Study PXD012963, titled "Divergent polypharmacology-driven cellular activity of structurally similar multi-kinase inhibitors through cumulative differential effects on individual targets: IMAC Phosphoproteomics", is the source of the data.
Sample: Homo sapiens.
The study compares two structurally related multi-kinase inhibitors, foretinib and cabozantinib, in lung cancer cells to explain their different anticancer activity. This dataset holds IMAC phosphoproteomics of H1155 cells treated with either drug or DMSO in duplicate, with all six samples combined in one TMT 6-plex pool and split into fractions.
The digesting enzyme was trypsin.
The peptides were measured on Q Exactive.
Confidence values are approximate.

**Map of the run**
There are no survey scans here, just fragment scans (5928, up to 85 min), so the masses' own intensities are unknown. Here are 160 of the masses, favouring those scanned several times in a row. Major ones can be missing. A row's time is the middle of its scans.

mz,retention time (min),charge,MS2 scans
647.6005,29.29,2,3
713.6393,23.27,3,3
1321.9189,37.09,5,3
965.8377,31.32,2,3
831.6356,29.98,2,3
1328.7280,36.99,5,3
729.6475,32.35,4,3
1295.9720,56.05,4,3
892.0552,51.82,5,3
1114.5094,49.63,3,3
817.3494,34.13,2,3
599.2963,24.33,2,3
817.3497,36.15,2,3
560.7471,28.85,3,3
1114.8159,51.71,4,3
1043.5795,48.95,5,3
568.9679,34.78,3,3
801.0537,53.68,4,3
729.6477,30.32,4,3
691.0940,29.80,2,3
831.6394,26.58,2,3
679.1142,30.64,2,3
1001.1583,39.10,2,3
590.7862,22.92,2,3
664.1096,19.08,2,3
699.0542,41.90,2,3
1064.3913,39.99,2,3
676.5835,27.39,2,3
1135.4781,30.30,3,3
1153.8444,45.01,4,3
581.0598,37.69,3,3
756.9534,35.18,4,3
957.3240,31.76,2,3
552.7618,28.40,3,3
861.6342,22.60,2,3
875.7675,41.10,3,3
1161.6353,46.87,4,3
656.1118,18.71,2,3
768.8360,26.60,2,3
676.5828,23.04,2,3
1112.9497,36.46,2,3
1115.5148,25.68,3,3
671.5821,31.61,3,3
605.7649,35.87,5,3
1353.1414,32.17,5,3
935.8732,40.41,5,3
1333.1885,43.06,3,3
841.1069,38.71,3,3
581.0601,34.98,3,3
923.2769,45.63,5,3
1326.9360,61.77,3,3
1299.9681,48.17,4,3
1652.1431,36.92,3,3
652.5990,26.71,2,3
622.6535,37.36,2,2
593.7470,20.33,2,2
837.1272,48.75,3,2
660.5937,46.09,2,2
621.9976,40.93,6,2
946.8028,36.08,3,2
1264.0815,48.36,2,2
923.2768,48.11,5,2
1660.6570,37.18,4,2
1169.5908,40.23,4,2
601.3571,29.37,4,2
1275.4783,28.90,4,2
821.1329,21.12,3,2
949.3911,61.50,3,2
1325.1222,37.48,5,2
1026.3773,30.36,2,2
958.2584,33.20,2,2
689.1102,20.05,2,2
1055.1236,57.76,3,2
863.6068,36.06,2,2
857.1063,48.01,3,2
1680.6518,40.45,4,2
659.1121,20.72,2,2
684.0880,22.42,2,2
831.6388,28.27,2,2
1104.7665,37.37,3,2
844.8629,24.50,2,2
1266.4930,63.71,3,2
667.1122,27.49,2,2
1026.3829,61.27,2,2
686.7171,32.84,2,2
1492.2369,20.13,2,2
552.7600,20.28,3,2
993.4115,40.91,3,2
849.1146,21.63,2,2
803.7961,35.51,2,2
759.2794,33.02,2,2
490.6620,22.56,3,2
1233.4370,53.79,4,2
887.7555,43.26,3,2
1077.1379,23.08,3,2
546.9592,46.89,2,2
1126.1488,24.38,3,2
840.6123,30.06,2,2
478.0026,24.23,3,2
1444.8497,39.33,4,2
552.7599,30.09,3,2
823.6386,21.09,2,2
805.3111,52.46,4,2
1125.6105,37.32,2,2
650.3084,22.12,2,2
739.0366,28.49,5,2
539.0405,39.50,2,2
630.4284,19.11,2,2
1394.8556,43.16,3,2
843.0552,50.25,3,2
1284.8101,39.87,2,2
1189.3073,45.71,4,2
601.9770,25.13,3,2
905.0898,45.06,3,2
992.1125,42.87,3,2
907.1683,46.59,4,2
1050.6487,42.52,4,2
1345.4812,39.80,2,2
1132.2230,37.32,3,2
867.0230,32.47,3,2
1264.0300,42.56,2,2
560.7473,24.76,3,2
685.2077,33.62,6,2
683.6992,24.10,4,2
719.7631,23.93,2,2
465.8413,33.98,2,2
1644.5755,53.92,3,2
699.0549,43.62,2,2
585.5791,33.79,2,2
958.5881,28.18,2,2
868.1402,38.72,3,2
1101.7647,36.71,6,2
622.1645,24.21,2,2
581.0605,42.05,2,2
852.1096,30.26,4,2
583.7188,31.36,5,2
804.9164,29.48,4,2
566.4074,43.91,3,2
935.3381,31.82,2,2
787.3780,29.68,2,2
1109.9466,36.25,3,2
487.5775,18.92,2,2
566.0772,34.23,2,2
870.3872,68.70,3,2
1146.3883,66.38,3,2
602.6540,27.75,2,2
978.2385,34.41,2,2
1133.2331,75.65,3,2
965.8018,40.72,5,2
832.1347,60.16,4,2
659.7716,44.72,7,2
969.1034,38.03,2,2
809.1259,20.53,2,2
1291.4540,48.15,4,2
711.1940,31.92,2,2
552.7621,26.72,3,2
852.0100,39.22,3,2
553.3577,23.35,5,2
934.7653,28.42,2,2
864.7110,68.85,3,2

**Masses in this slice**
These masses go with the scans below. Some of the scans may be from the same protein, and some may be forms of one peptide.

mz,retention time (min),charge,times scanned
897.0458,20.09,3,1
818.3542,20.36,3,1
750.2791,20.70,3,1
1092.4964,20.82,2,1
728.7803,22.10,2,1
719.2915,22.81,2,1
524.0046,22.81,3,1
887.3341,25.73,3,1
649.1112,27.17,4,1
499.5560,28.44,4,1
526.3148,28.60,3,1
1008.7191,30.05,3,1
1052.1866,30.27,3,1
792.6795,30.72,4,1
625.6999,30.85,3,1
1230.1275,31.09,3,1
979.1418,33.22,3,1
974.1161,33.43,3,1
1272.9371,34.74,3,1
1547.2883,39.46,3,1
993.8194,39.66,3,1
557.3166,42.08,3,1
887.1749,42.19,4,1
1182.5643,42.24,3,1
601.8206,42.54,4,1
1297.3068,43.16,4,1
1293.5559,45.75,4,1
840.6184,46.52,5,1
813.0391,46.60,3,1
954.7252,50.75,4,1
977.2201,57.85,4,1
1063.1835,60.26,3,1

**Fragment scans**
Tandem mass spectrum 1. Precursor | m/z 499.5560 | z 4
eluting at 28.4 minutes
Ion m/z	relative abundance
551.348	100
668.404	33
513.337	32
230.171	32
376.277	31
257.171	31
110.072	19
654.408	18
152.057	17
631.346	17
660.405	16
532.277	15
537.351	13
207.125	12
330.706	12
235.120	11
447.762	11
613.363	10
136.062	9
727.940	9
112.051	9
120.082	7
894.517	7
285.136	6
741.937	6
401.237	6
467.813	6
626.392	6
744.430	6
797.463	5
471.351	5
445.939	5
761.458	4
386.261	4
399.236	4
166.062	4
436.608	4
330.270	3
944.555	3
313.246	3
Marked peaks: 376.277: y1, 513.337: y2, 257.171: y2++, 660.405: y3, 330.706: y3++, 797.463: y4, 399.236: y4++, 894.517: y5, 447.762: y5++, 626.392: y6++, 401.237: b2, 532.277: b3, 631.346: b4, 744.430: b5, 551.348: b6++, 668.404: b8++, 445.939: b8+++, 741.937: b9++, 207.125: int(PH-CO), 235.120: int(PH), 285.136: int(HF), 471.351: int(LK[TMT6plex]), 110.072: imm(H), 120.082: imm(F), 230.171: whole tag
Assignment: [TMT6plex]-NGMVLK[TMT6plex]PHFHK[TMT6plex]
Confidence: high, 99%

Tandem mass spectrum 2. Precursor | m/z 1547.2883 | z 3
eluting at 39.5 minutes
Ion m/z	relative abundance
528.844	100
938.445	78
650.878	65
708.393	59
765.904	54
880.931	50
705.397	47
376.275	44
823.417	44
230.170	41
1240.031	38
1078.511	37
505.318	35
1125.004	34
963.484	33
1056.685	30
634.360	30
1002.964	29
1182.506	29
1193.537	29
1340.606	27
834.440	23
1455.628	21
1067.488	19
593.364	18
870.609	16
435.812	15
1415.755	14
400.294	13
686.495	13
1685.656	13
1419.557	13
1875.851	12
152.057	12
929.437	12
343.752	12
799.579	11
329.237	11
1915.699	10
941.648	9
Marked peaks: 376.275: y1, 505.318: y2, 634.360: y3, 705.397: y4, 834.440: y5, 963.484: y6, 1078.511: y7, 1193.537: y8, 1340.606: y9, 1455.628: y10, 329.237: b1, 686.495: b2, 343.752: b2++, 799.579: b3, 400.294: b3++, 870.609: b4, 435.812: b4++, 941.648: b5, 1056.685: b6, 528.844: b6++, 593.364: b7++, 650.878: b8++, 708.393: b9++, 765.904: b10++, 823.417: b11++, 880.931: b12++, 938.445: b13++, 1002.964: b14++, 1067.488: b15++, 1125.004: b16++, 1182.506: b17++, 1240.031: b18++, 929.437: b13-H2O++, 230.170: whole tag
Assignment: [TMT6plex]-VK[TMT6plex]LAADEDDDDDDEEDDDEDDDDDDFDDEEAEEK[TMT6plex] via the M+2 peak
Confidence: high, 99%

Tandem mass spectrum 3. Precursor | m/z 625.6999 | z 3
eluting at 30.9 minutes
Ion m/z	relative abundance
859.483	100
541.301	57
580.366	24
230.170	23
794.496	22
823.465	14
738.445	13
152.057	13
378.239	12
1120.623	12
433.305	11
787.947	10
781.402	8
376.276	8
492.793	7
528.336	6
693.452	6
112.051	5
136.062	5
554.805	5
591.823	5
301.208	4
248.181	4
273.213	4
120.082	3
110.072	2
Marked peaks: 376.276: y1, 433.305: y2, 580.366: y3, 693.452: y4, 794.496: y5, 1120.623: y9, 787.947: y13++, 301.208: b1, 528.336: b3, 378.239: b5++, 541.301: b9++, 591.823: b10++, 738.445: b5-NH3, 273.213: a1, 120.082: imm(F), 230.170: whole tag
Assignment: [TMT6plex]-AQVARPGGDTIFGK[TMT6plex]
Confidence: high, 99%

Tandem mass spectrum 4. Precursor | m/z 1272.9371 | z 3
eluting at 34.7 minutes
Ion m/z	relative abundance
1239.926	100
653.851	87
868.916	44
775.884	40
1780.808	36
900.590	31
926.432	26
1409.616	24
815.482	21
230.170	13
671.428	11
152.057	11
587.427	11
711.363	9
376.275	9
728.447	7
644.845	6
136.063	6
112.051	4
Marked peaks: 376.275: y1, 671.428: y4, 728.447: y5, 815.482: y6, 653.851: y10++, 711.363: y11++, 775.884: y12++, 868.916: y14++, 926.432: y15++, 587.427: b1, 900.590: b4, 644.845: y10-H2O++, 1409.616: y23-H3PO4++, 230.170: whole tag
Assignment: [TMT6plex]-K[TMT6plex]VVDYS[Phospho]QFQESDDADEDYGRDSGPPTK[TMT6plex] via the M+1 peak
Confidence: low, 55%
Lower-ranked matches: [TMT6plex]-K[TMT6plex]VVDYSQFQES[Phospho]DDADEDYGRDSGPPTK[TMT6plex] via the M+1 peak (very low, 35%)

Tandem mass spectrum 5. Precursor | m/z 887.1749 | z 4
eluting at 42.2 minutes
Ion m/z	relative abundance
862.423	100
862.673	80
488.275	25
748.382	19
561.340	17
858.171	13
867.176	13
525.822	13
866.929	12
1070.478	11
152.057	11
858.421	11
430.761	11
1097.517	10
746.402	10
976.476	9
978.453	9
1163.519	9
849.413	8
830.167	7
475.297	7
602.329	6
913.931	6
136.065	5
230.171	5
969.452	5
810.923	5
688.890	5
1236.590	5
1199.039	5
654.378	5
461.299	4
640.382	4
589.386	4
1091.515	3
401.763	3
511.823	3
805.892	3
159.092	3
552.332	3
Marked peaks: 589.386: y3, 430.761: y5++, 488.275: y6++, 602.329: y8++, 748.382: y10++, 805.892: y11++, 849.413: y12++, 913.931: y13++, 978.453: y14++, 401.763: b3++, 475.297: b4++, 525.822: b5++, 561.340: b6++, 654.378: b7++, 969.452: y14-H2O++, 1070.478: y16-H3PO4++, 1163.519: y17-H3PO4++, 1199.039: y18-H3PO4++, 552.332: b6-H2O++, 688.890: b8-H3PO4++, 746.402: b9-H3PO4++, 810.923: b10-H3PO4++, 976.476: b13-H3PO4++, 1236.590: b17-H3PO4++, 862.423: parent-H3PO4++++, 159.092: imm(W), 230.171: whole tag, 862.673: parent-H3PO4++++ iso1
Assignment: [TMT6plex]-K[TMT6plex]NTFTAWS[Phospho]DEESDYEIDDRDVNK[TMT6plex] via the M+1 peak
Confidence: high, 99%

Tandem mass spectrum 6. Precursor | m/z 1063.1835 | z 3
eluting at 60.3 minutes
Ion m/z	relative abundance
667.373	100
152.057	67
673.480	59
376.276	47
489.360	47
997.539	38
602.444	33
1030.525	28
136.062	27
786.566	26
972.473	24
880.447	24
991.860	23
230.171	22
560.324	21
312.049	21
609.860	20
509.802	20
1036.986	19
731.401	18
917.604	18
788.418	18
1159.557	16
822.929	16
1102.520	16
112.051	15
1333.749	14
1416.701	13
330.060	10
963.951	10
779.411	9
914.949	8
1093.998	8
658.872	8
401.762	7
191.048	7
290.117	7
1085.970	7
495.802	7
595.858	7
Marked peaks: 376.276: y1, 489.360: y2, 602.444: y3, 673.480: y4, 786.566: y5, 917.604: y6, 401.762: b3++, 509.802: b5++, 560.324: b6++, 609.860: b7++, 1333.749: b8, 667.373: b8++, 731.401: b9++, 788.418: b10++, 779.411: b10-H2O++, 822.929: b11-H3PO4++, 880.447: b12-H3PO4++, 963.951: b13-H3PO4++, 230.171: whole tag
Assignment: [TMT6plex]-SK[TMT6plex]QSETVDQNS[Phospho]DS[Phospho]DEMLAILK[TMT6plex] via the M+2 peak
Confidence: high, 99%

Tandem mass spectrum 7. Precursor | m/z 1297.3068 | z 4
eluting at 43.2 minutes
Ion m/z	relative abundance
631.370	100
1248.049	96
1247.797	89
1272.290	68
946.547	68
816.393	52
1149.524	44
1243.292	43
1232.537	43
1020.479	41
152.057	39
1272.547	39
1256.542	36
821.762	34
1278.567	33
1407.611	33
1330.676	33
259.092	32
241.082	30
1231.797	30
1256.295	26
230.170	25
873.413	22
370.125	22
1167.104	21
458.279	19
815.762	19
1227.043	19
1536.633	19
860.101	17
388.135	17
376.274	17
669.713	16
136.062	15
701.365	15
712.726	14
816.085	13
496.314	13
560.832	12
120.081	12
Marked peaks: 376.274: y1, 496.314: y4++, 560.832: y5++, 946.547: y10++, 631.370: y10+++, 669.713: y11+++, 712.726: y12+++, 458.279: b2, 701.365: b4, 816.393: b5, 873.413: b6, 1020.479: b7, 1149.524: b8, 1278.567: b9, 1407.611: b10, 1272.547: parent-H3PO4++++, 241.082: int(EE-H2O), 259.092: int(EE), 370.125: int(EEE-H2O), 388.135: int(EEE), 120.081: imm(F), 230.170: whole tag
Assignment: [TMT6plex]-LDNEDGFEEEEEEEEEM[Oxidation]T[Phospho]DES[Phospho]EEDGEEK[TMT6plex]VEK[TMT6plex]EEK[TMT6plex] via the M+1 peak
Confidence: fairly high, 90%

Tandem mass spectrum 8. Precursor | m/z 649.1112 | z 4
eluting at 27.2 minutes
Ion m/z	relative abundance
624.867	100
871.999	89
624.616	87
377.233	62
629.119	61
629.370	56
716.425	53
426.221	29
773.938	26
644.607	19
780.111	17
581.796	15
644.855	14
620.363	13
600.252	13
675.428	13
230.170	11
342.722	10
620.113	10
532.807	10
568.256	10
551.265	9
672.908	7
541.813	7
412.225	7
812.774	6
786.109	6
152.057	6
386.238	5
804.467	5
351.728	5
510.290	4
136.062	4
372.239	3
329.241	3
Marked peaks: 675.428: y4, 804.467: y5, 672.908: y10++, 716.425: y11++, 773.938: y12++, 871.999: y14++, 329.241: b1, 342.722: b4++, 426.221: b5++, 581.796: b8++, 377.233: b5-H3PO4++, 532.807: b8-H3PO4++, 624.616: parent-H3PO4++++, 644.607: parent-H2O++++, 644.855: parent-NH3++++, 230.170: whole tag, 624.867: parent-H3PO4++++ iso1
Assignment: [TMT6plex]-VAQRS[Phospho]PVDSGTILREPTTK[TMT6plex]
Confidence: fairly high, 90%

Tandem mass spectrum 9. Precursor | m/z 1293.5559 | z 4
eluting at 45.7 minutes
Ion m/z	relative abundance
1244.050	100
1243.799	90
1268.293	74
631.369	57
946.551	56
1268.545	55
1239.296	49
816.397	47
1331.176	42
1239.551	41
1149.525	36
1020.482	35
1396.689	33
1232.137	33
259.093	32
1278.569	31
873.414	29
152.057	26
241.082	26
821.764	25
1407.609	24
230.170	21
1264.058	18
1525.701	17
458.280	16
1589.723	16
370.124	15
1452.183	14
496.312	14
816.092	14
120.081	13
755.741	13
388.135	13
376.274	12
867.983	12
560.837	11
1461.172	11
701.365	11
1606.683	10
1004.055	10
Marked peaks: 376.274: y1, 496.312: y4++, 560.837: y5++, 946.551: y10++, 631.369: y10+++, 1004.055: y11++, 755.741: y13+++, 458.280: b2, 701.365: b4, 816.397: b5, 873.414: b6, 1020.482: b7, 1149.525: b8, 1278.569: b9, 1407.609: b10, 1232.137: y15-H3PO4++, 241.082: int(EE-H2O), 259.093: int(EE), 370.124: int(EEE-H2O), 388.135: int(EEE), 120.081: imm(F), 230.170: whole tag
Assignment: [TMT6plex]-LDNEDGFEEEEEEEEEMT[Phospho]DES[Phospho]EEDGEEK[TMT6plex]VEK[TMT6plex]EEK[TMT6plex] via the M+2 peak
Confidence: fairly high, 90%

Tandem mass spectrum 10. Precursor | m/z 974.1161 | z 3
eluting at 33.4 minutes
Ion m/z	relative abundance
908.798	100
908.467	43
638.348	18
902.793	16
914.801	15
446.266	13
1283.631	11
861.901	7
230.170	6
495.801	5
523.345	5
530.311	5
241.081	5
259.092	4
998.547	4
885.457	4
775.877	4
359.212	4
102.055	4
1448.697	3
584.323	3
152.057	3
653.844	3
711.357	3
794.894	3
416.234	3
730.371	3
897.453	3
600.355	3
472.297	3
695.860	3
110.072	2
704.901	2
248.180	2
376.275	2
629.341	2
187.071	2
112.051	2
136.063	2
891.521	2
Marked peaks: 376.275: y1, 523.345: y2, 891.521: y5, 446.266: y5++, 495.801: y6++, 359.212: b1, 472.297: b2, 600.355: b3, 885.457: b6, 998.547: b7, 530.311: y7-H3PO4++, 638.348: y9-H3PO4++, 695.860: y10-H3PO4++, 1448.697: b11-H3PO4, 102.055: imm(E), 110.072: imm(H), 230.170: whole tag
Assignment: [TMT6plex]-EIQNGNLHES[Phospho]DSES[Phospho]VPRDFK[TMT6plex] via the M+1 peak
Confidence: fairly high, 85%
Lower-ranked matches: [TMT6plex]-EIQNGNLHES[Phospho]DS[Phospho]ESVPRDFK[TMT6plex] via the M+1 peak (very low, 10%)

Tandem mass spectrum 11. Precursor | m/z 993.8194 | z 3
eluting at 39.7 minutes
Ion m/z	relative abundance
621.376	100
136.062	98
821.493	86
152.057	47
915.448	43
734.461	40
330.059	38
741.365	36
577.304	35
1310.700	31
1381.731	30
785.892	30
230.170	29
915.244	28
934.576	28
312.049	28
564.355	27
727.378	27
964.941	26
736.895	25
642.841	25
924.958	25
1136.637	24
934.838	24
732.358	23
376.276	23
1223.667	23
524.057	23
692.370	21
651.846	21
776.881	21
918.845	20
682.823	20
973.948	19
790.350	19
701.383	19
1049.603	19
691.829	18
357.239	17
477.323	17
Marked peaks: 376.276: y1, 477.323: y2, 564.355: y3, 621.376: y4, 734.461: y5, 821.493: y6, 934.576: y7, 1049.603: y8, 1136.637: y9, 1223.667: y10, 1310.700: y11, 1381.731: y12, 357.239: b3-H3PO4++, 577.304: b7-H3PO4++, 790.350: b10-H2O++, 785.892: b11-H3PO4++, 973.948: b15-H3PO4++, 230.170: whole tag
Assignment: [TMT6plex]-K[TMT6plex]GS[Phospho]SSS[Phospho]VC[Carbamidomethyl]SVASSSDISLGSTK[TMT6plex] via the M+1 peak
Confidence: very low, 30%
Lower-ranked matches: [TMT6plex]-K[TMT6plex]GS[Phospho]SS[Phospho]SVC[Carbamidomethyl]SVASSSDISLGSTK[TMT6plex] via the M+1 peak (very low, 25%); [TMT6plex]-K[TMT6plex]GS[Phospho]S[Phospho]SSVC[Carbamidomethyl]SVASSSDISLGSTK[TMT6plex] via the M+1 peak (very low, 15%); [TMT6plex]-K[TMT6plex]GSSS[Phospho]S[Phospho]VC[Carbamidomethyl]SVASSSDISLGSTK[TMT6plex] via the M+1 peak (very low, 5%); another sequence or form (very low, 25%)

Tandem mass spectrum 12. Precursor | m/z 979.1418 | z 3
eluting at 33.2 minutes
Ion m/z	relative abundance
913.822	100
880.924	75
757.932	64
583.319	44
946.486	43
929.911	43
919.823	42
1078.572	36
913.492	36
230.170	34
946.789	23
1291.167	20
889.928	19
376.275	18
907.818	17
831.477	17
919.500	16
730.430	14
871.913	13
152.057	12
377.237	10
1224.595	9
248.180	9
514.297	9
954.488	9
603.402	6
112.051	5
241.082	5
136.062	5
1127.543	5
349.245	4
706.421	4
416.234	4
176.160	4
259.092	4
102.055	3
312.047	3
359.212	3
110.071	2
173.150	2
Marked peaks: 376.275: y1, 730.430: y4, 831.477: y5, 757.932: y9++, 377.237: b1, 514.297: b2, 1078.572: y15-H3PO4++, 583.319: b3-H3PO4, 349.245: a1, 102.055: imm(E), 110.071: imm(H), 230.170: whole tag
Assignment: [TMT6plex]-FHS[Phospho]PSTTWS[Phospho]PNK[TMT6plex]DTPQEK[TMT6plex] via the M+1 peak
Confidence: low, 60%
Lower-ranked matches: [TMT6plex]-FHS[Phospho]PS[Phospho]TTWSPNK[TMT6plex]DTPQEK[TMT6plex] via the M+1 peak (very low, 15%); [TMT6plex]-FHS[Phospho]PSTT[Phospho]WSPNK[TMT6plex]DTPQEK[TMT6plex] via the M+1 peak (very low, 5%); [TMT6plex]-FHS[Phospho]PST[Phospho]TWSPNK[TMT6plex]DTPQEK[TMT6plex] via the M+1 peak (very low, 5%)

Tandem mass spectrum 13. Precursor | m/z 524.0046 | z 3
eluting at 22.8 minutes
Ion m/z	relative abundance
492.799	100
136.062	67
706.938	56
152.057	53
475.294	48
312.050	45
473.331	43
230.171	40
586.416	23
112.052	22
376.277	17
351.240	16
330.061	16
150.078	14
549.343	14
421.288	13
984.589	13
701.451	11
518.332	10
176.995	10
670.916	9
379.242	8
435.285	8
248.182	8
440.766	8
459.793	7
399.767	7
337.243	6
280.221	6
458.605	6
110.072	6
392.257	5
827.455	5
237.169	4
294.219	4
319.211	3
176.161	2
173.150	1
Marked peaks: 376.277: y1, 473.331: y2, 237.169: y2++, 586.416: y3, 701.451: y4, 294.219: b1++, 351.240: b2++, 399.767: b3++, 435.285: b4++, 984.589: b5, 492.799: b5++, 549.343: b6++, 518.332: parent-NH3+++, 230.171: whole tag
Assignment: [TMT6plex]-K[TMT6plex]NPADLPK[TMT6plex]
Confidence: high, 99%

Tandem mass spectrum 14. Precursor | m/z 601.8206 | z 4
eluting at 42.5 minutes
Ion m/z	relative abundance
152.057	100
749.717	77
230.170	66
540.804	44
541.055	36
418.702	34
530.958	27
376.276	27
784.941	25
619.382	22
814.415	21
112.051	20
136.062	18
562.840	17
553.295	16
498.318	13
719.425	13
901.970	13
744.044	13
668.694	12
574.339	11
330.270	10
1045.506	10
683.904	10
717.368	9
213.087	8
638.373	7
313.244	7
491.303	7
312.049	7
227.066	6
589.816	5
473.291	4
Marked peaks: 376.276: y1, 491.303: y2, 638.373: y3, 498.318: y4++, 562.840: y5++, 619.382: y6++, 683.904: y7++, 719.425: y8++, 784.941: y9++, 473.291: y2-H2O, 227.066: b2-H3PO4, 230.170: whole tag
Assignment: [Acetyl]-S[Phospho]DK[TMT6plex]PGMAEIEK[TMT6plex]FDK[TMT6plex]
Confidence: fairly high, 90%

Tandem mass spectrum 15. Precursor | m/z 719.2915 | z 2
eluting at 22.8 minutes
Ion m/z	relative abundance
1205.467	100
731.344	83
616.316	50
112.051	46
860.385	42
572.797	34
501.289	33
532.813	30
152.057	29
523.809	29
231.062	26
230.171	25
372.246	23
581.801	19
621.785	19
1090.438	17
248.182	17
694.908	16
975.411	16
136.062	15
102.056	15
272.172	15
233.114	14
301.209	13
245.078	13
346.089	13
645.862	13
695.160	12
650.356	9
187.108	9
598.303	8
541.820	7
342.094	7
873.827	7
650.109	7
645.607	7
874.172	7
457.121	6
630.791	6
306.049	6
Marked peaks: 233.114: y2, 301.209: b1, 372.246: b2, 501.289: b3, 616.316: b4, 731.344: b5, 860.385: b6, 975.411: b7, 1090.438: b8, 1205.467: b9, 598.303: b4-H2O, 231.062: int(DD), 245.078: int(ED), 346.089: int(DDD), 102.056: imm(E), 230.171: whole tag
Assignment: [TMT6plex]-AAEDDEDDDVD
Confidence: high, 99%

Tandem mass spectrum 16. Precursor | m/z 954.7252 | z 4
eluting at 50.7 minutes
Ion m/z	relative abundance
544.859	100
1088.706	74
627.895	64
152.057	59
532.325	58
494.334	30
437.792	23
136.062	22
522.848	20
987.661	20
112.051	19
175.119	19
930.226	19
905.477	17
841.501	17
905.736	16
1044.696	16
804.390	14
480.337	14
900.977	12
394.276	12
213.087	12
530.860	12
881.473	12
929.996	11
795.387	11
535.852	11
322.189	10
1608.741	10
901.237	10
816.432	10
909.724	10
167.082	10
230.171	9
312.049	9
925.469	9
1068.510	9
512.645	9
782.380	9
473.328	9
Marked peaks: 175.119: y1, 322.189: y2, 532.325: y4, 394.276: b3++, 437.792: b4++, 987.661: b5, 494.334: b5++, 1088.706: b6, 544.859: b6++, 816.432: y7-H3PO4, 804.390: y14-H3PO4++, 535.852: b6-H2O++, 627.895: b8-H3PO4++, 841.501: b12-H3PO4++, 213.087: int(PD), 230.171: whole tag
Assignment: [TMT6plex]-K[TMT6plex]TVSLTPS[Phospho]PTTQVETPDLVDHDNTS[Phospho]PLFR via the M+2 peak
Confidence: medium, 80%
Lower-ranked matches: [TMT6plex]-K[TMT6plex]TVSLTPS[Phospho]PTTQVETPDLVDHDNT[Phospho]SPLFR via the M+2 peak (very low, 5%); another sequence or form (very low, 15%)

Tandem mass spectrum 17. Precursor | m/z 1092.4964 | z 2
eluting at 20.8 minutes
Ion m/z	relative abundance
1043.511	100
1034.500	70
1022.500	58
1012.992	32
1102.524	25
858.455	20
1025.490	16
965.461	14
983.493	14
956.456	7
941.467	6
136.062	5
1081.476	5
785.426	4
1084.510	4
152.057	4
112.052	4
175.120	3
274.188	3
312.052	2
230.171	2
Marked peaks: 175.120: y1, 274.188: y2, 785.426: y6, 1081.476: y8, 858.455: b5, 1102.524: b7, 983.493: y8-H3PO4, 1084.510: b7-H2O, 230.171: whole tag
Assignment: [TMT6plex]-EREVDEDS[Phospho]EPEREVR via the M+1 peak
Confidence: fairly high, 90%

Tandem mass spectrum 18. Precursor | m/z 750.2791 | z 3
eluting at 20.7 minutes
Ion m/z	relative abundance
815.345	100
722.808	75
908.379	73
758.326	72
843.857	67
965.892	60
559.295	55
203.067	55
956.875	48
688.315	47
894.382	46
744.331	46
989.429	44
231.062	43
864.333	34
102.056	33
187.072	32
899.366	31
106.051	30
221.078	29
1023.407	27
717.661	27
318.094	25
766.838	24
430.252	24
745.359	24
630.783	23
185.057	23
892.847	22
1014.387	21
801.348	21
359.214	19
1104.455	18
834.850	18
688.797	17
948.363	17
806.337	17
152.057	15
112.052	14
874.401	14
Marked peaks: 106.051: y1, 221.078: y2, 359.214: b1, 430.252: b2, 559.295: b3, 745.359: b5, 874.401: b6, 989.429: b7, 1104.455: b8, 630.783: b9++, 864.333: b13++, 892.847: b14++, 203.067: y2-H2O, 318.094: y3-H2O, 722.808: b11-H3PO4++, 758.326: b12-H3PO4++, 815.345: b13-H3PO4++, 843.857: b14-H3PO4++, 908.379: b15-H3PO4++, 948.363: b15-H2O++, 965.892: b16-H3PO4++, 1023.407: b17-H3PO4++, 187.072: int(EG), 231.062: int(DD), 102.056: imm(E)
Assignment: [TMT6plex]-EAEEGEDDRDS[Phospho]ANGEDDS
Confidence: high, 99%

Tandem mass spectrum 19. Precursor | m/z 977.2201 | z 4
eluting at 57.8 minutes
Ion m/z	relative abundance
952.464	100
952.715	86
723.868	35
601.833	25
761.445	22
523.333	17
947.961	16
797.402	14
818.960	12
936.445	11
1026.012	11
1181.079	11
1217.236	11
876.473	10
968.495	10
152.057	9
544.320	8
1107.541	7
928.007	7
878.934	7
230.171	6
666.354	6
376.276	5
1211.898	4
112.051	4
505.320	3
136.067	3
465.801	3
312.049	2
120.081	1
Marked peaks: 376.276: y1, 505.320: y2, 523.333: y7++, 761.445: y11++, 818.960: y12++, 876.473: y13++, 544.320: b5++, 601.833: b6++, 666.354: b7++, 723.868: b8++, 797.402: b9++, 878.934: b10++, 936.445: b11++, 968.495: y15-H3PO4++, 1026.012: y16-H3PO4++, 1107.541: y17-H3PO4++, 1181.079: y18-H3PO4++, 952.464: parent-H3PO4++++, 120.081: imm(F), 230.171: whole tag, 952.715: parent-H3PO4++++ iso1
Assignment: [TMT6plex]-AK[TMT6plex]NWEDEDFYDS[Phospho]DDDTFLDRTGLIEK[TMT6plex] via the M+1 peak
Confidence: high, 99%

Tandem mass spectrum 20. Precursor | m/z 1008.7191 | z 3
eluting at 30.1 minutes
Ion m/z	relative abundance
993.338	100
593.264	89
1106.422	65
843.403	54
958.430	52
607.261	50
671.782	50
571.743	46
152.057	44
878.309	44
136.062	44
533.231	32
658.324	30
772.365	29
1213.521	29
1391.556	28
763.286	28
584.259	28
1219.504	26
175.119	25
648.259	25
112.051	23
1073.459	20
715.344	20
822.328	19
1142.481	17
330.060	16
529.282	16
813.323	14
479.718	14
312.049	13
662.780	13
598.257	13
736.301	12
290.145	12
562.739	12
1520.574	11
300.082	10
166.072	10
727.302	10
Marked peaks: 175.119: y1, 290.145: y2, 533.231: y4, 648.259: y5, 763.286: y6, 878.309: y7, 993.338: y8, 1106.422: y9, 1219.504: y10, 1391.556: y12
Assignment: [TMT6plex]-M[Oxidation]ES[Phospho]EGGADDSAEEGDLLDDDDNEDR
Confidence: fairly high, 85%
Lower-ranked matches: [TMT6plex]-M[Oxidation]ESEGGADDS[Phospho]AEEGDLLDDDDNEDR (very low, 5%)

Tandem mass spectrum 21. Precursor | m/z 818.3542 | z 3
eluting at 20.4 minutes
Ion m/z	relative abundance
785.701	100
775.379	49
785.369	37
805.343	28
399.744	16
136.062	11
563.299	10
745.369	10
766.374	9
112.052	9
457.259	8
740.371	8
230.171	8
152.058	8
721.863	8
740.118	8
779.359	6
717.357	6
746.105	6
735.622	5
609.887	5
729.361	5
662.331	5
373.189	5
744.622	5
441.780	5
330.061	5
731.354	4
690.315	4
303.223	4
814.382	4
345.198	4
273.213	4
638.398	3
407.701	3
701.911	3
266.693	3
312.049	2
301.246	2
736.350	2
Marked peaks: 266.693: y2++, 399.744: y4++, 457.259: y5++, 563.299: y7++, 690.315: b4, 805.343: b5, 662.331: y9-H3PO4++, 775.379: y11-H3PO4++, 785.369: parent-H3PO4+++, 230.171: whole tag, 785.701: parent-H3PO4+++ iso1
Assignment: [TMT6plex]-ESEDDPES[Phospho]EPDDHEK[TMT6plex]R via the M+1 peak
Confidence: medium, 80%
Lower-ranked matches: another sequence or form (very low, 20%)

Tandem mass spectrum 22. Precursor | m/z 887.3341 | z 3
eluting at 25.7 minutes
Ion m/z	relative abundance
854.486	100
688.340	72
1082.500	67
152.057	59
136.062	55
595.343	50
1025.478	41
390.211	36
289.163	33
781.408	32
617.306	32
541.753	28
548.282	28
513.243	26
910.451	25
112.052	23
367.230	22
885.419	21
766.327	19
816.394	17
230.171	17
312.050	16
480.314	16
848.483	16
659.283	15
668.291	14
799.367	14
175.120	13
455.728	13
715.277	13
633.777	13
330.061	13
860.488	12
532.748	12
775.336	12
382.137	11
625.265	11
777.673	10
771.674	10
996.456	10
Marked peaks: 175.120: y1, 289.163: y3, 390.211: y4, 548.282: y6, 715.277: y7, 367.230: b1, 480.314: b2, 595.343: b3, 781.408: b5, 910.451: b6, 455.728: b6++, 1025.478: b7, 513.243: b7++, 1082.500: b8, 541.753: b8++, 617.306: y7-H3PO4, 688.340: y8-H3PO4, 816.394: y9-H3PO4, 532.748: b8-H2O++, 230.171: whole tag
Assignment: [TMT6plex]-HLDGEEDGSS[Phospho]DQS[Phospho]QAS[Phospho]GTTGGR
Confidence: low, 60%
Lower-ranked matches: [TMT6plex]-HLDGEEDGS[Phospho]S[Phospho]DQSQAS[Phospho]GTTGGR (very low, 15%); [TMT6plex]-HLDGEEDGS[Phospho]SDQS[Phospho]QAS[Phospho]GTTGGR (very low, 15%)

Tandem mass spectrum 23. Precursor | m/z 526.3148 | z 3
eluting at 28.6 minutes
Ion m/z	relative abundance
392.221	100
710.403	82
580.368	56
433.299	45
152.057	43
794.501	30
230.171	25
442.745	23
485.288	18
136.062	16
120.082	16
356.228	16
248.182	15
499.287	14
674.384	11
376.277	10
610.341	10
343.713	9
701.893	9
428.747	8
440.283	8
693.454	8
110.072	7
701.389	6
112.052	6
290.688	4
Compared with scan 3, the neutral mass is about 298.16 Da lighter. Shared peaks include scan 3's y1, y2, y3, y4 and y5. Shifted by that mass, divided by the ion's charge: scan 3's b9++ to 392.221 (b6++ here), b10++ to 442.745 (b7++ here).
Marked peaks: 376.277: y1, 433.299: y2, 580.368: y3, 290.688: y3++, 693.454: y4, 794.501: y5, 392.221: b6++, 442.745: b7++, 499.287: b8++, 440.283: b2-NH3, 120.082: imm(F), 230.171: whole tag
Assignment: [TMT6plex]-ARPGGDTIFGK[TMT6plex]
Confidence: fairly high, 90%

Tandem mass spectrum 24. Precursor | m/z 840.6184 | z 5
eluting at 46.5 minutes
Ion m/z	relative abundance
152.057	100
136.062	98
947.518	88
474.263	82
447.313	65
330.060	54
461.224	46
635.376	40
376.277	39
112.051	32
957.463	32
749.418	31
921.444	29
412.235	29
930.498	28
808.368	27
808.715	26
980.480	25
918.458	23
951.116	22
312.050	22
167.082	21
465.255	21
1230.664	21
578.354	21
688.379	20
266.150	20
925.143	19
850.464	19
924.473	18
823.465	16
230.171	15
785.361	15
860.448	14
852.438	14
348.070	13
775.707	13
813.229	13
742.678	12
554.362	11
Marked peaks: 376.277: y1, 447.313: y2, 578.354: y3, 635.376: y4, 749.418: y5, 850.464: y6, 947.518: y7, 474.263: y7++, 1230.664: y10, 921.444: b6, 461.224: b6++, 688.379: b8++, 742.678: b16+++, 785.361: b17+++, 930.498: y7-NH3, 465.255: y7-H2O++, 554.362: b3-H3PO4, 823.465: b6-H3PO4, 412.235: b6-H3PO4++, 980.480: b14-H3PO4++, 230.171: whole tag
Assignment: [TMT6plex]-RVS[Phospho]GPDPK[TMT6plex]PGSNC[Carbamidomethyl]S[Phospho]PAQSVLSEVPSVPTNGMAK[TMT6plex] via the M+1 peak
Confidence: medium, 65%
Lower-ranked matches: [TMT6plex]-RVS[Phospho]GPDPK[TMT6plex]PGS[Phospho]NC[Carbamidomethyl]SPAQSVLSEVPSVPTNGMAK[TMT6plex] via the M+1 peak (very low, 15%); another sequence or form (very low, 20%)

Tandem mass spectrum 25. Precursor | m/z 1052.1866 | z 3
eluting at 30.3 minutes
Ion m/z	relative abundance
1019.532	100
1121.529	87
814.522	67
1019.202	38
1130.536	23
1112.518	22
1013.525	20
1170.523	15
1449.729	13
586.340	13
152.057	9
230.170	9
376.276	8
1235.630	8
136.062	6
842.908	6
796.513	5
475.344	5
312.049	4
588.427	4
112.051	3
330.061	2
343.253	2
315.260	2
Marked peaks: 376.276: y1, 475.344: y2, 588.427: y3, 814.522: y5, 343.253: b1, 586.340: b4, 1170.523: b20++, 796.513: y5-H2O, 1235.630: y21-H3PO4++, 842.908: b14-H3PO4++, 1121.529: b20-H3PO4++, 315.260: a1, 1019.202: parent-H3PO4+++, 230.170: whole tag, 1019.532: parent-H3PO4+++ iso1
Assignment: [TMT6plex]-LGADES[Phospho]EEEGRRGSLSNAGDPEIVK[TMT6plex] via the M+1 peak
Confidence: low, 60%
Lower-ranked matches: [TMT6plex]-LGADESEEEGRRGS[Phospho]LSNAGDPEIVK[TMT6plex] via the M+1 peak (very low, 30%); another sequence or form (very low, 10%)

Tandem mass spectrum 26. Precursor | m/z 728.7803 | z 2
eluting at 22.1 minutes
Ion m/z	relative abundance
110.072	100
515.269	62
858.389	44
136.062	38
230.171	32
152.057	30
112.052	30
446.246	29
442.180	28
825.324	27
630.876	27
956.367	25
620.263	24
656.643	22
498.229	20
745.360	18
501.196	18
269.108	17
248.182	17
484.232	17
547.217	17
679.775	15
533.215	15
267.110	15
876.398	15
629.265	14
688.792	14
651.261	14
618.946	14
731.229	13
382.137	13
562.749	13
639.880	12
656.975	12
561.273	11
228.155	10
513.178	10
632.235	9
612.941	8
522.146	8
Marked peaks: 501.196: y4, 632.235: y5, 446.246: b2, 825.324: b5, 956.367: b6, 547.217: b7++, 515.269: b3-H3PO4, 858.389: b6-H3PO4, 498.229: b7-H3PO4++, 562.749: b8-H3PO4++, 620.263: b9-H3PO4++, 267.110: int(HE), 269.108: int(MH), 382.137: int(HED), 513.178: int(DMHE), 110.072: imm(H), 230.171: whole tag
Assignment: [TMT6plex]-TDS[Phospho]PDMHEDT
Confidence: fairly high, 95%

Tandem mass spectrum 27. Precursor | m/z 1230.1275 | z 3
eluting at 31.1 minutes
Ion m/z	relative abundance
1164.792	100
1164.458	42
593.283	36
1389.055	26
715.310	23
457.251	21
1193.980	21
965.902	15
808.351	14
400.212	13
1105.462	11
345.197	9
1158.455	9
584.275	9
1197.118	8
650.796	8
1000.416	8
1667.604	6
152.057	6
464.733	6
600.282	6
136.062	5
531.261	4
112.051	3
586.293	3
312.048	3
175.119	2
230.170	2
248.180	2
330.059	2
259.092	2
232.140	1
Marked peaks: 175.119: y1, 232.140: y2, 457.251: y5, 586.293: y6, 400.212: y8++, 464.733: y9++, 593.283: y11++, 650.796: y12++, 808.351: y15++, 965.902: y18++, 345.197: b1, 531.261: b3, 584.275: y11-H2O++, 1000.416: y19-H3PO4++, 1193.980: y22-H3PO4++, 1389.055: y26-H3PO4++, 600.282: b4-H3PO4, 1105.462: b9-H3PO4, 259.092: int(EE), 230.170: whole tag
Assignment: [TMT6plex]-DGES[Phospho]DGFADEEES[Phospho]GEEGEEDQEEGREPGAGR via the M+1 peak
Confidence: high, 99%

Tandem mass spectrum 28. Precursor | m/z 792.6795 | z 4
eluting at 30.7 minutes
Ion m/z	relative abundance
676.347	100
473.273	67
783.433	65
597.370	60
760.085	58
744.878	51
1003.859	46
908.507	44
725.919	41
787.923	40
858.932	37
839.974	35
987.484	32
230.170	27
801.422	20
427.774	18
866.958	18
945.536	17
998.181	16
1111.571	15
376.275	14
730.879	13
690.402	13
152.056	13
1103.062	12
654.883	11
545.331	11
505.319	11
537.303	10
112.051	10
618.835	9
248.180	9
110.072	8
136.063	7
Marked peaks: 376.275: y1, 505.319: y2, 597.370: y6++, 654.883: y7++, 690.402: y8++, 725.919: y9++, 783.433: y10++, 839.974: y11++, 908.507: y12++, 1111.571: y15++, 945.536: b4, 473.273: b4++, 537.303: b5++, 618.835: b6++, 676.347: b7++, 744.878: b8++, 801.422: b9++, 858.932: b10++, 987.484: b13++, 1103.062: y15-NH3++, 787.923: parent-H2O++++, 110.072: imm(H), 230.170: whole tag
Assignment: [TMT6plex]-NK[TMT6plex]EDQYDHLDAADMTK[TMT6plex]VEK[TMT6plex] via the M+1 peak
Confidence: high, 99%

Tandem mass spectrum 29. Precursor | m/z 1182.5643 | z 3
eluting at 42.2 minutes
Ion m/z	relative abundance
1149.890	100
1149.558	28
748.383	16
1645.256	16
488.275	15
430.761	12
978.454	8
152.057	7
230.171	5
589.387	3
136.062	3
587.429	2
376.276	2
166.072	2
Marked peaks: 376.276: y1, 589.387: y3, 430.761: y5++, 488.275: y6++, 748.383: y10++, 978.454: y14++, 587.429: b1, 230.171: whole tag
Assignment: [TMT6plex]-K[TMT6plex]NTFTAWS[Phospho]DEESDYEIDDRDVNK[TMT6plex] via the M+1 peak
Confidence: very low, 35%
Lower-ranked matches: [TMT6plex]-K[TMT6plex]NT[Phospho]FTAWSDEESDYEIDDRDVNK[TMT6plex] via the M+1 peak (very low, 25%); [TMT6plex]-K[TMT6plex]NTFT[Phospho]AWSDEESDYEIDDRDVNK[TMT6plex] via the M+1 peak (very low, 20%); [TMT6plex]-K[TMT6plex]NTFTAWSDEES[Phospho]DYEIDDRDVNK[TMT6plex] via the M+1 peak (very low, 5%)

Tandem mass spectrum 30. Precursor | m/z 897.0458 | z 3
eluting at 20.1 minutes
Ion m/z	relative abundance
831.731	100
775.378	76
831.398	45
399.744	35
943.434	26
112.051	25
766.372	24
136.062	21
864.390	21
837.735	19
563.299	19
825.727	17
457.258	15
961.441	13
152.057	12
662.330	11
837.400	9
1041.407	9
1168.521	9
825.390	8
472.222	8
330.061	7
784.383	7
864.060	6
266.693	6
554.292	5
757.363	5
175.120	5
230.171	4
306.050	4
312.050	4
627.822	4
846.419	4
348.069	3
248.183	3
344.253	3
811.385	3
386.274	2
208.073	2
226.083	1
Marked peaks: 175.120: y1, 266.693: y2++, 399.744: y4++, 457.258: y5++, 563.299: y7++, 627.822: y8++, 386.274: b1, 1041.407: b6, 554.292: y7-H2O++, 662.330: y9-H3PO4++, 775.378: y11-H3PO4++, 943.434: b6-H3PO4, 472.222: b6-H3PO4++, 864.060: parent-H3PO4+++, 230.171: whole tag, 864.390: parent-H3PO4+++ iso1
Assignment: [TMT6plex]-RES[Phospho]EDDPES[Phospho]EPDDHEK[TMT6plex]R via the M+1 peak
Confidence: high, 99%

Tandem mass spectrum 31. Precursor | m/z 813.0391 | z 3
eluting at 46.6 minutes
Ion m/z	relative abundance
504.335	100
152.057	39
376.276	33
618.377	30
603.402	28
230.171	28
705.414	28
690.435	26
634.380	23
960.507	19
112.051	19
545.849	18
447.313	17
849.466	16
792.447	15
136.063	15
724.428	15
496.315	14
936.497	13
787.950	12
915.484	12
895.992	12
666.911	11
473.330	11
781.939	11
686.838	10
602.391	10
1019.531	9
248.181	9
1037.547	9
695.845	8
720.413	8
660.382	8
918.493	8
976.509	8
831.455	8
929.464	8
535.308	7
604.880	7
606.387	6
Marked peaks: 376.276: y1, 447.313: y2, 504.335: y3, 603.402: y4, 690.435: y5, 535.308: b3, 634.380: b4, 705.414: b5, 792.447: b6, 849.466: b7, 936.497: b8, 1037.547: b9, 976.509: y8-H3PO4, 831.455: b7-H2O, 918.493: b8-H2O, 1019.531: b9-H2O, 230.171: whole tag
Assignment: [TMT6plex]-FTGVASGSTGS[Phospho]TGS[Phospho]C[Carbamidomethyl]SVGAK[TMT6plex] via the M+1 peak
Confidence: medium, 65%
Lower-ranked matches: [TMT6plex]-FTGVASGSTGST[Phospho]GS[Phospho]C[Carbamidomethyl]SVGAK[TMT6plex] via the M+1 peak (very low, 20%); [TMT6plex]-FTGVASGSTGS[Phospho]T[Phospho]GSC[Carbamidomethyl]SVGAK[TMT6plex] via the M+1 peak (very low, 5%)

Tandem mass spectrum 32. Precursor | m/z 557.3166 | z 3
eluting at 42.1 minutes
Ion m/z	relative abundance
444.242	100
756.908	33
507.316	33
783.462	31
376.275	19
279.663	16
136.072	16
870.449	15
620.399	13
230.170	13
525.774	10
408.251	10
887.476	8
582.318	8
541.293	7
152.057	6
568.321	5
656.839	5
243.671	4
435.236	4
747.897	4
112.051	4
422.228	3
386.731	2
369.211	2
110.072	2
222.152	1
Marked peaks: 376.275: y1, 507.316: y2, 620.399: y3, 783.462: y4, 222.152: b2++, 279.663: b3++, 386.731: b5++, 887.476: b6, 444.242: b6++, 525.774: b7++, 582.318: b8++, 541.293: b3-NH3, 870.449: b6-NH3, 435.236: b6-H2O++, 230.170: whole tag
Assignment: [TMT6plex]-GRDLTDYLMK[TMT6plex]
Confidence: high, 99%

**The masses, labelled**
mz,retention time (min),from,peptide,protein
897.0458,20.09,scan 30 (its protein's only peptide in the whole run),[TMT6plex]-RES[Phospho]EDDPES[Phospho]EPDDHEK[TMT6plex]R via the M+1 peak,GCFC2 (rests on one peptide)
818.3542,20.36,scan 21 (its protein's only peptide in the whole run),[TMT6plex]-ESEDDPES[Phospho]EPDDHEK[TMT6plex]R via the M+1 peak (uncertain),"GCFC2, if the peptide is right (rests on one peptide)"
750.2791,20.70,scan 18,[TMT6plex]-EAEEGEDDRDS[Phospho]ANGEDDS,HNRNPC
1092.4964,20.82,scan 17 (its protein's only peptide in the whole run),[TMT6plex]-EREVDEDS[Phospho]EPEREVR via the M+1 peak,USP39 (rests on one peptide)
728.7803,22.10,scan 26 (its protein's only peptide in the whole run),[TMT6plex]-TDS[Phospho]PDMHEDT,DDA1 (rests on one peptide)
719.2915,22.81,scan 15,[TMT6plex]-AAEDDEDDDVD,PTMA
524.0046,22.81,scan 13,[TMT6plex]-K[TMT6plex]NPADLPK[TMT6plex],EEF2
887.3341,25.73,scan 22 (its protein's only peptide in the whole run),[TMT6plex]-HLDGEEDGSS[Phospho]DQS[Phospho]QAS[Phospho]GTTGGR (site uncertain),MAGED2 (rests on one peptide)
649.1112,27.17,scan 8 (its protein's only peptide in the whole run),[TMT6plex]-VAQRS[Phospho]PVDSGTILREPTTK[TMT6plex],CENPF (rests on one peptide)
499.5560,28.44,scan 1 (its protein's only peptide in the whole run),[TMT6plex]-NGMVLK[TMT6plex]PHFHK[TMT6plex],RPL13 (rests on one peptide)
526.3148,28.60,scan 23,[TMT6plex]-ARPGGDTIFGK[TMT6plex],HINT1
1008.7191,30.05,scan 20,[TMT6plex]-M[Oxidation]ES[Phospho]EGGADDSAEEGDLLDDDDNEDR (site uncertain),HNRNPC
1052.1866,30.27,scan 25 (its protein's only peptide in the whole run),[TMT6plex]-LGADES[Phospho]EEEGRRGSLSNAGDPEIVK[TMT6plex] via the M+1 peak (site uncertain),NRDC (rests on one peptide)
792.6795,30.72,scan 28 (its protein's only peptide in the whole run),[TMT6plex]-NK[TMT6plex]EDQYDHLDAADMTK[TMT6plex]VEK[TMT6plex] via the M+1 peak,HSPA4 (rests on one peptide)
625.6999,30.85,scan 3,[TMT6plex]-AQVARPGGDTIFGK[TMT6plex],HINT1
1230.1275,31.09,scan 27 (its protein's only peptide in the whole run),[TMT6plex]-DGES[Phospho]DGFADEEES[Phospho]GEEGEEDQEEGREPGAGR via the M+1 peak,NES (rests on one peptide)
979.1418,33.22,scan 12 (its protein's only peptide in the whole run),[TMT6plex]-FHS[Phospho]PSTTWS[Phospho]PNK[TMT6plex]DTPQEK[TMT6plex] via the M+1 peak (site uncertain),SCAF11 (rests on one peptide)
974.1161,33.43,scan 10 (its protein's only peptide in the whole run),[TMT6plex]-EIQNGNLHES[Phospho]DSES[Phospho]VPRDFK[TMT6plex] via the M+1 peak (site uncertain),KTN1 (rests on one peptide)
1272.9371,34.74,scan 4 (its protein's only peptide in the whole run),[TMT6plex]-K[TMT6plex]VVDYS[Phospho]QFQESDDADEDYGRDSGPPTK[TMT6plex] via the M+1 peak (site uncertain),NUCKS1 (rests on one peptide)
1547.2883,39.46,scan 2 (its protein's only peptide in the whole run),[TMT6plex]-VK[TMT6plex]LAADEDDDDDDEEDDDEDDDDDDFDDEEAEEK[TMT6plex] via the M+2 peak,NPM1 (rests on one peptide)
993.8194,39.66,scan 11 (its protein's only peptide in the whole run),[TMT6plex]-K[TMT6plex]GS[Phospho]SSS[Phospho]VC[Carbamidomethyl]SVASSSDISLGSTK[TMT6plex] via the M+1 peak (only a guess),"HECTD1, if the peptide is right (rests on one peptide)"
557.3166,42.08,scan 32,[TMT6plex]-GRDLTDYLMK[TMT6plex],ACTB (or a close relative)
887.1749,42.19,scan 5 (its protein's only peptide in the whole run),[TMT6plex]-K[TMT6plex]NTFTAWS[Phospho]DEESDYEIDDRDVNK[TMT6plex] via the M+1 peak,LARP1 (rests on one peptide)
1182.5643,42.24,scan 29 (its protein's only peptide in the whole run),[TMT6plex]-K[TMT6plex]NTFTAWS[Phospho]DEESDYEIDDRDVNK[TMT6plex] via the M+1 peak (site uncertain),LARP1 (rests on one peptide)
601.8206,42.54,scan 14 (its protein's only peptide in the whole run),[Acetyl]-S[Phospho]DK[TMT6plex]PGMAEIEK[TMT6plex]FDK[TMT6plex],TMSB4Y (rests on one peptide)
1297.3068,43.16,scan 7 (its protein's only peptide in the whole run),[TMT6plex]-LDNEDGFEEEEEEEEEM[Oxidation]T[Phospho]DES[Phospho]EEDGEEK[TMT6plex]VEK[TMT6plex]EEK[TMT6plex] via the M+1 peak,CLSPN (rests on one peptide)
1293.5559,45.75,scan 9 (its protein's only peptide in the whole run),[TMT6plex]-LDNEDGFEEEEEEEEEMT[Phospho]DES[Phospho]EEDGEEK[TMT6plex]VEK[TMT6plex]EEK[TMT6plex] via the M+2 peak,CLSPN (rests on one peptide)
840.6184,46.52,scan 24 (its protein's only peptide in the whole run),[TMT6plex]-RVS[Phospho]GPDPK[TMT6plex]PGSNC[Carbamidomethyl]S[Phospho]PAQSVLSEVPSVPTNGMAK[TMT6plex] via the M+1 peak (uncertain),"UBA1, if the peptide is right (rests on one peptide)"
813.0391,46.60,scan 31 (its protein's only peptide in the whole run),[TMT6plex]-FTGVASGSTGS[Phospho]TGS[Phospho]C[Carbamidomethyl]SVGAK[TMT6plex] via the M+1 peak (site uncertain),TLK1 (rests on one peptide)
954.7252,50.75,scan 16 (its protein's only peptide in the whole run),[TMT6plex]-K[TMT6plex]TVSLTPS[Phospho]PTTQVETPDLVDHDNTS[Phospho]PLFR via the M+2 peak (site uncertain),PTPN12 (rests on one peptide)
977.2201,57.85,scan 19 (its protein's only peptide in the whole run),[TMT6plex]-AK[TMT6plex]NWEDEDFYDS[Phospho]DDDTFLDRTGLIEK[TMT6plex] via the M+1 peak,SLC4A1AP (rests on one peptide)
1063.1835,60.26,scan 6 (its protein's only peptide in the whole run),[TMT6plex]-SK[TMT6plex]QSETVDQNS[Phospho]DS[Phospho]DEMLAILK[TMT6plex] via the M+2 peak,ATRX (rests on one peptide)

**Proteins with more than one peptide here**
- Scans 3 and 23: 2 peptides of Adenosine 5'-monophosphoramidase HINT1 (HINT1, P49773). These scans cover residues 8-21 of its 126 residues.
- Scans 18 and 20: 2 peptides of Heterogeneous nuclear ribonucleoproteins C1/C2 (HNRNPC, P07910). These scans cover residues 251-275 and 289-306 of its 306 residues.